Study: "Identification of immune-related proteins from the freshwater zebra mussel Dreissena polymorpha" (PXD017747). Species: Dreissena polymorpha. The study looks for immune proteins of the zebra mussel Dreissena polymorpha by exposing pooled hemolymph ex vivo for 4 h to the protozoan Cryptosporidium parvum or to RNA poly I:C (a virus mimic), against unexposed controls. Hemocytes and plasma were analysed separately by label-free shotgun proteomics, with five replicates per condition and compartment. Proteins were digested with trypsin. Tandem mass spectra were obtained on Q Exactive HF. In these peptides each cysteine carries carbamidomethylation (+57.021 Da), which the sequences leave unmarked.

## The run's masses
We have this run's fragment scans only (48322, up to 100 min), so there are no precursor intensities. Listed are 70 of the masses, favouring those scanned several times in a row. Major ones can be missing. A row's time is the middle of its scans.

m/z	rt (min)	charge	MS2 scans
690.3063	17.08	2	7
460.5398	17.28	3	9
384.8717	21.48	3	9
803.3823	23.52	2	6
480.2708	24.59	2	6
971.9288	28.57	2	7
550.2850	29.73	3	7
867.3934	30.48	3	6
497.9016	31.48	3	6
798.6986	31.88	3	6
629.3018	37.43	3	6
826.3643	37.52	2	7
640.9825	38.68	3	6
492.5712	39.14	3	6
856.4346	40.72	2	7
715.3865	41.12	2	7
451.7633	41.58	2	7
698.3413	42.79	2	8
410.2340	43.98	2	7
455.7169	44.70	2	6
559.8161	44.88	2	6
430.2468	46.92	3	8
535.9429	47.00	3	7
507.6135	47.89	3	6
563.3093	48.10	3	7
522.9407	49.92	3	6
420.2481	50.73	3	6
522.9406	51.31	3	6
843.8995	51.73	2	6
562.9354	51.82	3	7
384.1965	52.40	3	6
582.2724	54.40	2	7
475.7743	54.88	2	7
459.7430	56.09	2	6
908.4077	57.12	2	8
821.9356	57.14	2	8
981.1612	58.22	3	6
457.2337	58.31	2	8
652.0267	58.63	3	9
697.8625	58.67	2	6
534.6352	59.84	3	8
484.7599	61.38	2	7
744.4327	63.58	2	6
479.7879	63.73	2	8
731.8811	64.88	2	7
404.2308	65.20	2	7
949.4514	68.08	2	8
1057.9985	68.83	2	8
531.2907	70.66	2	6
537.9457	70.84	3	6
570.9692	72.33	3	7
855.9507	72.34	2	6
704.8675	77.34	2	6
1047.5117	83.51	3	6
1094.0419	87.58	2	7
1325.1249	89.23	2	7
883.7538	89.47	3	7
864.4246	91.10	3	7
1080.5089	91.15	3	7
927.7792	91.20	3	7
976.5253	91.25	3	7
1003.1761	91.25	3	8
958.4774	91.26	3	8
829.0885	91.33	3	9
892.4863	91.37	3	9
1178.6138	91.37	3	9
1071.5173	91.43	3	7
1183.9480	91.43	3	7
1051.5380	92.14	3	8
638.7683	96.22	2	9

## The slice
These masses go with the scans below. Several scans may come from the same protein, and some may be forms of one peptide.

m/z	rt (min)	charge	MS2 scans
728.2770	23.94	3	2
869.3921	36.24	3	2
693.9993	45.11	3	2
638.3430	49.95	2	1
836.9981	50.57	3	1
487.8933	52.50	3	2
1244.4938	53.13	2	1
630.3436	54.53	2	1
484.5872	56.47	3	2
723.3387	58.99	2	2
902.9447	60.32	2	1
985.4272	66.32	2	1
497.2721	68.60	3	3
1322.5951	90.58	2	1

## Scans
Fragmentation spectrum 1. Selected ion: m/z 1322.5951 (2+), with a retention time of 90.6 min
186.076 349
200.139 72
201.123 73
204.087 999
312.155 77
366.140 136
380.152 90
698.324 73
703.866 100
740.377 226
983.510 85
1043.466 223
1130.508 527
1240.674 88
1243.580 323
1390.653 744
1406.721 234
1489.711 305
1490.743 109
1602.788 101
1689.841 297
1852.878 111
Assigned peaks: 740.377 y6, 1043.466 y9 +GMD, 1130.508 y10 +S, 1243.580 y11 +I, 1390.653 y12 +F, 1489.711 y13 +V, 1602.788 y14 +L, 1689.841 y15 +S, 1852.878 y16 +Y, 201.123 internal SL
Hits:
- SVECDSNYSLVFISGMDASLYMR - probable, 90%
Protein: Uncharacterized protein (DPMN_152533, A0A9D4FJQ2)

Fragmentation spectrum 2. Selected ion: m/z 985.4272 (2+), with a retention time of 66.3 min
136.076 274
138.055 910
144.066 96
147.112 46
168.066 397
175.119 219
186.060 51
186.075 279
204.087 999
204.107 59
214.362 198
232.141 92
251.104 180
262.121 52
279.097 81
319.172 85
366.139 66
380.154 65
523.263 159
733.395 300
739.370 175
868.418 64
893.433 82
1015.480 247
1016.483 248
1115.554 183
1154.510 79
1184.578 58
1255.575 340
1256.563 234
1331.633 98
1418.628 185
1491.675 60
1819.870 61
Assigned peaks: 175.119 y1 +R, 232.141 y2 +G, 319.172 y3 +S, 523.263 y5 +GF, 733.395 y7 +PL, 893.433 y8 +C, 1154.510 y10 +CT, 1418.628 y12 +YT, 279.097 b2 +DY, 251.104 a2, 136.076 imm Y
Hits:
- DYANSYTCTCPLGFSGR picked at isotope +1 - probable, 85%
Protein: Notch (DPMN_145348, A0A9D4J188)

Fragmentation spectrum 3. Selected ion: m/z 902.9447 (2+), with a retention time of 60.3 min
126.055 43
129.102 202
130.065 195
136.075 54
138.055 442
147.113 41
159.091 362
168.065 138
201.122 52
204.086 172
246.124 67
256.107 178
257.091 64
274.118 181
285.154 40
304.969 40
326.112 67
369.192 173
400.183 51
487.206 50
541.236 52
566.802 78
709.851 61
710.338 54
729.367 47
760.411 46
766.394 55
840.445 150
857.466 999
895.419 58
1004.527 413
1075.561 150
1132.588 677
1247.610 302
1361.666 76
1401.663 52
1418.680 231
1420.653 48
Assigned peaks: 147.113 y1 +K, 760.411 y6, 857.466 y7 +P, 1004.527 y8 +F, 1075.561 y9 +A, 1132.588 y10 +G, 566.802 y10++, 1247.610 y11 +N[Deamidated], 1361.666 y12 +N, 1418.680 y13 +G, 709.851 y13++, 766.394 y14++ +L, 274.118 b2 +WS, 129.102 y1-H2O, 840.445 y7-NH3, 1401.663 y13-NH3, 256.107 b2-H2O, 369.192 b3-H2O, 541.236 b5-NH3, 246.124 a2, 201.122 internal SL, 285.154 internal LGN, 400.183 internal LGNN[Deamidated], 159.091 imm W
Hits:
- WSLGNN[Deamidated]GAFPTCRPVK - confident, 99%
Protein: Uncharacterized protein (DPMN_152533, A0A9D4FJQ2)

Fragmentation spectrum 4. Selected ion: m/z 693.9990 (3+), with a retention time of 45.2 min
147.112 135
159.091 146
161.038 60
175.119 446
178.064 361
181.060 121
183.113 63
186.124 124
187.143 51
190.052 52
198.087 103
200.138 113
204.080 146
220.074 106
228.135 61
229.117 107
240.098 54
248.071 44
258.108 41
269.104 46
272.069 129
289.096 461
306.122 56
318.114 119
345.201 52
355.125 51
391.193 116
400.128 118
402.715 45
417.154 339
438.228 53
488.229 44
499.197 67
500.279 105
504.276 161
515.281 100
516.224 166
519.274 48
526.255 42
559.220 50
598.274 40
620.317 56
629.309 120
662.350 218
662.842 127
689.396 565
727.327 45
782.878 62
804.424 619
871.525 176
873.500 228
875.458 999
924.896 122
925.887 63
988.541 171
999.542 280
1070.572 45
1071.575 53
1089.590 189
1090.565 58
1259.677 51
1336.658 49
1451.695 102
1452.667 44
Assigned peaks: 175.119 y1 +R, 391.193 y3 +TD, 504.276 y4 +I, 689.396 y6 +GK, 345.201 y6++, 804.424 y7 +N[Deamidated], 402.715 y7++, 875.458 y8 +A, 438.228 y8++, 988.541 y9 +I, 1089.590 y10 +T, 1336.658 y12 +SC, 1451.695 y13 +D, 782.878 y14++ +I, 289.096 b2 +CQ, 417.154 b3 +Q, 516.224 b4 +V, 629.309 b5 +I, 1071.575 y10-H2O, 272.069 b2-NH3, 400.128 b3-NH3, 499.197 b4-NH3, 488.229 a4, 186.124 internal GK, 200.138 internal QV-CO, 220.074 internal SC-CO, 228.135 internal QV, 229.117 internal ID, 248.071 internal SC
Hits:
- CQQVIDSCTIAN[Deamidated]GKITDR - confident, 99%
Protein: Uncharacterized protein (DPMN_152533, A0A9D4FJQ2)

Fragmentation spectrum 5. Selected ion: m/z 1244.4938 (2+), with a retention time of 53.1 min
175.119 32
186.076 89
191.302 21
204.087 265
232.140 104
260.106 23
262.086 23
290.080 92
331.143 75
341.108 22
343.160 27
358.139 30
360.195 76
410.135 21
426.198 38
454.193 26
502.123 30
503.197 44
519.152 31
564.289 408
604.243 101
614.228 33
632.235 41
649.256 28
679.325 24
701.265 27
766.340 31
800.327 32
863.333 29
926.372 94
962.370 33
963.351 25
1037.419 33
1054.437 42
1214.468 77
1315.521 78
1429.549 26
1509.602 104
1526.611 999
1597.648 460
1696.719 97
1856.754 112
Assigned peaks: 175.119 y1 +R, 232.140 y2 +G, 360.195 y3 +Q, 564.289 y5 +GF, 926.372 y8 +CSD, 1054.437 y9 +Q, 1214.468 y10 +C, 1315.521 y11 +T, 1429.549 y12 +N, 1526.611 y13 +P, 1597.648 y14 +A, 1696.719 y15 +V, 1856.754 y16 +C, 290.080 b2 +CE, 519.152 b5 +N[Deamidated]GG, 632.235 b6 +L, 962.370 b9 +CVA, 1037.419 y9-NH3, 649.256 y11-H2O++, 502.123 b5-NH3, 614.228 b6-H2O, 262.086 a2, 604.243 a6, 260.106 internal CV, 331.143 internal GLC, 343.160 internal N[Deamidated]GGL
Hits:
- CEN[Deamidated]GGLCVAPNTCQCSDGFQGR - probable, 95%
Protein: Uncharacterized protein (DPMN_152533, A0A9D4FJQ2)

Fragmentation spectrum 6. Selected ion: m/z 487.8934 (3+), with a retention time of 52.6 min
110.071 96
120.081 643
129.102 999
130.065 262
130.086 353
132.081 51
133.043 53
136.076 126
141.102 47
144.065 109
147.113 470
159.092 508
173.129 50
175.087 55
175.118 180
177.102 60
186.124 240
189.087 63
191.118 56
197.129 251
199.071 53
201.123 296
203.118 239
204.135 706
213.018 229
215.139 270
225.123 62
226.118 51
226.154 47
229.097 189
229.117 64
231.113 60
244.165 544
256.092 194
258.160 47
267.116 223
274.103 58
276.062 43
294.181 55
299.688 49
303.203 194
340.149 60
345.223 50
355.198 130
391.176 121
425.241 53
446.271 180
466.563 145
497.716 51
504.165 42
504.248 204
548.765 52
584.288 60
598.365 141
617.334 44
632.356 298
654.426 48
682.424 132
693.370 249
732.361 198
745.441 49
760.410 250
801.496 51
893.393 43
Assigned peaks: 147.113 y1 +K, 204.135 y2 +G, 303.203 y3 +V, 693.370 y6 +GFW, 548.765 y9++ +CDK, 584.288 y10++ +A, 129.102 y1-H2O, 130.086 y1-NH3, 186.124 y2-H2O, 231.113 b2-CH4SO, 267.116 a2, 466.563 p-CH4SO+++, 391.176 internal GFW, 120.081 imm F, 133.043 imm C(cam), 159.092 imm W
Hits:
- M[Oxidation]FACDKGFWVGK - confident, 99%
Protein: Uncharacterized protein (DPMN_152533, A0A9D4FJQ2)

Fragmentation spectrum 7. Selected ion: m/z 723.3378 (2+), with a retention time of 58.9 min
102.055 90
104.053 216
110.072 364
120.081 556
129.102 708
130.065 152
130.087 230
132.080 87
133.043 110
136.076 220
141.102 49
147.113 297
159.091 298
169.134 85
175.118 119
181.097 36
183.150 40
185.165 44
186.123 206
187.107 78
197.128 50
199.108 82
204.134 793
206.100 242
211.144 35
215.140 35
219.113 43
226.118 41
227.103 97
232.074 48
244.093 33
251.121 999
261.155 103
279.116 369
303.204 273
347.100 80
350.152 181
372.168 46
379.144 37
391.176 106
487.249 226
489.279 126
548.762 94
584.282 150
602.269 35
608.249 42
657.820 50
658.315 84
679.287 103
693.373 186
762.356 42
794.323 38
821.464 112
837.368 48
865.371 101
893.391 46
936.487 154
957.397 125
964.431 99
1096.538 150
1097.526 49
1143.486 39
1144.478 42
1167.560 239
Relative to scan 6, the neutral mass is about 16.00 Da lighter. Shared peaks include that scan's y1, y2, y3, y6, y9++ and y10++.
Assigned peaks: 147.113 y1 +K, 204.134 y2 +G, 303.204 y3 +V, 489.279 y4 +W, 693.373 y6 +GF, 821.464 y7 +K, 936.487 y8 +D, 1096.538 y9 +C, 548.762 y9++, 1167.560 y10 +A, 584.282 y10++, 657.820 y11++ +F, 279.116 b2 +MF, 350.152 b3 +A, 957.397 b8, 1143.486 b9 +W, 129.102 y1-H2O, 130.087 y1-NH3, 186.123 y2-H2O, 187.107 y2-NH3, 251.121 a2, 219.113 internal FA, 232.074 internal AC, 347.100 internal ACD, 379.144 internal FAC, 391.176 internal GFW, 104.053 imm M, 120.081 imm F, 133.043 imm C(cam), 159.091 imm W
Hits:
- MFACDKGFWVGK - confident, 99%
Protein: Uncharacterized protein (DPMN_152533, A0A9D4FJQ2)

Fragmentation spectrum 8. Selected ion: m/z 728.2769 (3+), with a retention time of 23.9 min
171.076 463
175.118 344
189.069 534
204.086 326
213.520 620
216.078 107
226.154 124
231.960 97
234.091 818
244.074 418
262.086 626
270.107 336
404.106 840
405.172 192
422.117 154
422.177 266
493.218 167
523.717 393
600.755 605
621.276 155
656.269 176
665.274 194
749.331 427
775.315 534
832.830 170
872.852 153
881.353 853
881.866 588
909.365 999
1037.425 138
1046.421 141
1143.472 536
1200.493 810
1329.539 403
Assigned peaks: 175.118 y1 +R, 422.177 y3 +SC, 493.218 y4 +A, 621.276 y5 +Q, 749.331 y6 +Q, 909.365 y7 +C, 1046.421 y8 +H, 523.717 y8++, 1143.472 y9 +P, 1200.493 y10 +G, 600.755 y10++, 1329.539 y11 +E, 665.274 y11++, 775.315 y13++ +GY, 832.830 y14++ +D, 881.353 y15++ +P, 262.086 b2 +CT, 422.117 b3 +C, 656.269 y11-H2O++, 872.852 y15-NH3++, 244.074 b2-H2O, 404.106 b3-H2O, 234.091 a2, 270.107 internal PDG
Hits:
- CTCPDGYEGPHCQQASCR - confident, 99%
Protein: Uncharacterized protein (DPMN_152533, A0A9D4FJQ2)

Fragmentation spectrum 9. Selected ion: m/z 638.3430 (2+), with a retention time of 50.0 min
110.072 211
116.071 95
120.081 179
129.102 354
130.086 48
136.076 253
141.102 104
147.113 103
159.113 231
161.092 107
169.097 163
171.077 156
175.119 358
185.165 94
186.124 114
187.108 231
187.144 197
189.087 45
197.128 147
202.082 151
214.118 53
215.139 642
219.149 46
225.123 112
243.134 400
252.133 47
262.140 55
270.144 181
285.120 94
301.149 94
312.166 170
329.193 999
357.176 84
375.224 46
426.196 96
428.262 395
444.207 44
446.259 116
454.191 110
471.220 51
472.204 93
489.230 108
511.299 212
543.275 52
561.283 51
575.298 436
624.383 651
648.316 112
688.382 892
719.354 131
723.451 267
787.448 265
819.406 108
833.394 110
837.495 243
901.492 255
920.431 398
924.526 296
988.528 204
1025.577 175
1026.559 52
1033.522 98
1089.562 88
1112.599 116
Assigned peaks: 175.119 y1 +R, 329.193 y3 +PG, 428.262 y4 +V, 575.298 y5 +M[Oxidation], 688.382 y6 +L, 787.448 y7 +V, 901.492 y8 +N, 988.528 y9 +S, 1089.562 y10 +T, 187.108 b2 +VS, 489.230 b5 +TSN, 312.166 y3-NH3, 511.299 y5-CH4SO, 624.383 y6-CH4SO, 723.451 y7-CH4SO, 837.495 y8-CH4SO, 924.526 y9-CH4SO, 1025.577 y10-CH4SO, 1112.599 y11-CH4SO, 169.097 b2-H2O, 270.144 b3-H2O, 357.176 b4-H2O, 471.220 b5-H2O, 472.204 b5-NH3, 159.113 a2, 161.092 internal ST-CO, 171.077 internal ST-H2O, 186.124 internal NV-CO, 189.087 internal ST, 197.128 internal VP, 202.082 internal SN, 214.118 internal NV, 301.149 internal SNV
Hits:
- VSTSNVLM[Oxidation]VPGR - confident, 99%
Protein: Short-chain collagen C4-like (DPMN_161509, A0A9D4ENL0)

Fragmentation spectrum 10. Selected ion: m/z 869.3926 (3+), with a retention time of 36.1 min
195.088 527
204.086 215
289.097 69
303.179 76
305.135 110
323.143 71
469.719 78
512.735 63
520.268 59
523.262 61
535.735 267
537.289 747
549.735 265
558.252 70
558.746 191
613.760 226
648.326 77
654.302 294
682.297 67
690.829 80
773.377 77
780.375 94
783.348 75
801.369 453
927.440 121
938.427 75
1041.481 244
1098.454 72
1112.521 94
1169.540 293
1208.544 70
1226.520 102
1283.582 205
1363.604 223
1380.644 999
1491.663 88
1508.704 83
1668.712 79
Assigned peaks: 303.179 y2 +QR, 537.289 y4 +PH, 780.375 y6 +NE, 927.440 y7 +F, 1041.481 y8 +N, 1112.521 y9 +A, 1169.540 y10 +G, 1283.582 y11 +N, 1380.644 y12 +P, 690.829 y12++, 1508.704 y13 +Q, 1668.712 y14 +C, 195.088 b2 +HG, 323.143 b3 +Q, 523.262 b5 +SL, 654.302 b6 +M, 801.369 b7 +F, 938.427 b8 +H, 469.719 b8++, 1098.454 b9 +C, 549.735 b9++, 1226.520 b10 +Q, 613.760 b10++, 783.348 b14++, 520.268 y4-NH3, 648.326 y5-H2O, 512.735 y8-NH3++, 1363.604 y12-NH3, 1491.663 y13-NH3, 305.135 b3-H2O, 773.377 a7, 289.097 internal CQ
Hits:
- HGQSLMFHCQPNGANFNEPHQR - confident, 99%
Protein: Uncharacterized protein (DPMN_152533, A0A9D4FJQ2)

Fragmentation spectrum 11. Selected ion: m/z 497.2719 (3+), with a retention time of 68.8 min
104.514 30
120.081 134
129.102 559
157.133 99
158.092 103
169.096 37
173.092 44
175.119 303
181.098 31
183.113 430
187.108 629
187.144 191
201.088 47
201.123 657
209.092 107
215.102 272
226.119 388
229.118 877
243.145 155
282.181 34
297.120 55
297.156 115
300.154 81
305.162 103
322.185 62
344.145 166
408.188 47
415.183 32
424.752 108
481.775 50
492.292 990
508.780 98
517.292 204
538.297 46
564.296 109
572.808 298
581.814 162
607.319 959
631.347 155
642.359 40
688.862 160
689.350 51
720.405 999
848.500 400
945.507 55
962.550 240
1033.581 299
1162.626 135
Assigned peaks: 175.119 y1 +R, 322.185 y2 +F, 492.292 y4 +GL, 607.319 y5 +D, 720.405 y6 +L, 848.500 y7 +K, 424.752 y7++, 962.550 y8 +N, 481.775 y8++, 1033.581 y9 +A, 517.292 y9++, 1162.626 y10 +E, 581.814 y10++, 631.347 y11++ +V, 688.862 y12++ +D, 229.118 b2 +LD, 158.092 y1-NH3, 305.162 y2-NH3, 945.507 y8-NH3, 508.780 y9-NH3++, 572.808 y10-H2O++, 201.123 a2, 173.092 internal EA-CO, 187.108 internal DV-CO, 201.088 internal EA, 215.102 internal DV, 243.145 internal NK, 300.154 internal VEA, 344.145 internal DVE, 415.183 internal DVEA, 120.081 imm F
Hits:
- LDVEANKLDGLFR - likely, 75%

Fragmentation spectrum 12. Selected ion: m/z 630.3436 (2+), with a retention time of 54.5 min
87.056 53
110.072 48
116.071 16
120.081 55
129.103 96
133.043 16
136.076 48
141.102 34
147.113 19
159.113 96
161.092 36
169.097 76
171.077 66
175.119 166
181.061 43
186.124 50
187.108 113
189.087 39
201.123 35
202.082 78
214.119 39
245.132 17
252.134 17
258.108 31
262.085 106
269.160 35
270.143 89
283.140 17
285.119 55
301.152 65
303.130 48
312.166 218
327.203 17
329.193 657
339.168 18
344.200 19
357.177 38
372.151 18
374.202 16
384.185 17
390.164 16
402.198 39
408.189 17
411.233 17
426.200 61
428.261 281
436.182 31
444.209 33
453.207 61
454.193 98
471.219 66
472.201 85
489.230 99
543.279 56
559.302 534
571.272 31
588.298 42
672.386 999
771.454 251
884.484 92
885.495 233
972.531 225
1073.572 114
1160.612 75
Against scan 9, this peptide measures about 16.00 Da lighter. Shared peaks include that scan's b2, b5, y1, y3 and y4. Shifted by that mass: scan 9's y5 to 559.302, y6 to 672.386, y7 to 771.454, y8 to 885.495, y9 to 972.531.
Assigned peaks: 175.119 y1 +R, 329.193 y3 +PG, 428.261 y4 +V, 559.302 y5 +M, 672.386 y6 +L, 771.454 y7 +V, 885.495 y8 +N, 972.531 y9 +S, 1073.572 y10 +T, 1160.612 y11 +S, 187.108 b2 +VS, 489.230 b5 +TSN, 588.298 b6 +V, 312.166 y3-NH3, 411.233 y4-NH3, 169.097 b2-H2O, 270.143 b3-H2O, 357.177 b4-H2O, 471.219 b5-H2O, 472.201 b5-NH3, 571.272 b6-NH3, 159.113 a2, 161.092 internal ST-CO, 171.077 internal ST-H2O, 186.124 internal NV-CO, 189.087 internal ST, 202.082 internal SN, 214.119 internal NV, 245.132 internal LM, 283.140 internal SNV-H2O, 285.119 internal TSN-H2O, 301.152 internal SNV, 303.130 internal TSN, 327.203 internal NVL, 344.200 internal VLM, 390.164 internal STSN, 402.198 internal TSNV, 87.056 imm N
Hits:
- VSTSNVLMVPGR - confident, 99%
Protein: Short-chain collagen C4-like (DPMN_161509, A0A9D4ENL0)

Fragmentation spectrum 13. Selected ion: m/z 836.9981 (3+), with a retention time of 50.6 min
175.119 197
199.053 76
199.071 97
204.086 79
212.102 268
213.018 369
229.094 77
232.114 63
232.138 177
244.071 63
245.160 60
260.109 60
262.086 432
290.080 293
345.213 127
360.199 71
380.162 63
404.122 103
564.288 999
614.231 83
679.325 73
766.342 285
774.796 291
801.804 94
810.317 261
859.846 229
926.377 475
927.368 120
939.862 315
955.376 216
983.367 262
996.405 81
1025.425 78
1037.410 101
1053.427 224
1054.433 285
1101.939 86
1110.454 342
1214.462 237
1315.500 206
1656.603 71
Assigned peaks: no assignments
Hits: none found

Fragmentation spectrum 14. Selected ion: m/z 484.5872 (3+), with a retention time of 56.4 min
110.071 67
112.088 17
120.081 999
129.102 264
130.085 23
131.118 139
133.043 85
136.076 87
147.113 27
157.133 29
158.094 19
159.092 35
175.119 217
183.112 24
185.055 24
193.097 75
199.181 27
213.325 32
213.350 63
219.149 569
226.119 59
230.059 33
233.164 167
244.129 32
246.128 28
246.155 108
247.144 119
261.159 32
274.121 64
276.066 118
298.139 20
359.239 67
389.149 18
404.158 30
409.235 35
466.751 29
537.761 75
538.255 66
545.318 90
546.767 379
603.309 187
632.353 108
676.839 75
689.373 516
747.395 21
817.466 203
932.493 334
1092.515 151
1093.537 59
Assigned peaks: 175.119 y1 +R, 246.155 y2 +A, 359.239 y3 +I, 545.318 y4 +W, 632.353 y5 +S, 689.373 y6 +G, 817.466 y7 +K, 409.235 y7++, 932.493 y8 +D, 466.751 y8++, 1092.515 y9 +C, 546.767 y9++, 603.309 y10++ +L, 676.839 y11++ +F, 247.144 b2 +VF, 158.094 y1-NH3, 537.761 y9-H2O++, 538.255 b9-H2O++, 219.149 a2, 233.164 internal FL-CO, 244.129 internal DK, 246.128 internal LC-CO, 261.159 internal FL, 274.121 internal LC, 276.066 internal CD, 389.149 internal LCD, 404.158 internal CDK, 112.088 imm R-NH3, 120.081 imm F, 133.043 imm C(cam), 159.092 imm W
Hits:
- VFLCDKGSWIAR - confident, 99%
Protein: Uncharacterized protein (DPMN_152533, A0A9D4FJQ2)

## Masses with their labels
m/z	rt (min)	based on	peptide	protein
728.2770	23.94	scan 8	CTCPDGYEGPHCQQASCR	Uncharacterized protein (A0A9D4FJQ2)
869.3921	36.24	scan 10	HGQSLMFHCQPNGANFNEPHQR	Uncharacterized protein (A0A9D4FJQ2)
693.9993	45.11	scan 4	CQQVIDSCTIAN[Deamidated]GKITDR	Uncharacterized protein (A0A9D4FJQ2)
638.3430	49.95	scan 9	VSTSNVLM[Oxidation]VPGR	Short-chain collagen C4-like (A0A9D4ENL0)
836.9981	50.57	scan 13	not assigned	-
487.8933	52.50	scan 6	M[Oxidation]FACDKGFWVGK	Uncharacterized protein (A0A9D4FJQ2)
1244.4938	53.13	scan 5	CEN[Deamidated]GGLCVAPNTCQCSDGFQGR	Uncharacterized protein (A0A9D4FJQ2)
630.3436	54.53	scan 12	VSTSNVLMVPGR	Short-chain collagen C4-like (A0A9D4ENL0)
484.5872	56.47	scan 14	VFLCDKGSWIAR	Uncharacterized protein (A0A9D4FJQ2)
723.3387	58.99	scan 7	MFACDKGFWVGK	Uncharacterized protein (A0A9D4FJQ2)
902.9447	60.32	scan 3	WSLGNN[Deamidated]GAFPTCRPVK	Uncharacterized protein (A0A9D4FJQ2)
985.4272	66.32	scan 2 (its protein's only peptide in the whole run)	DYANSYTCTCPLGFSGR picked at isotope +1	Notch (A0A9D4J188) (rests on one peptide)
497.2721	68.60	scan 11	LDVEANKLDGLFR (uncertain)	-
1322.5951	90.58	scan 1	SVECDSNYSLVFISGMDASLYMR	Uncharacterized protein (A0A9D4FJQ2)

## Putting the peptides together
- Scans 1, 3, 4, 5, 6, 7, 8, 10 and 14: 8 peptides of Uncharacterized protein (DPMN_152533, A0A9D4FJQ2). These scans cover residues 388-409, 434-456, 535-546, 619-636, 694-711, 793-826 and 834-849 of its 898 residues.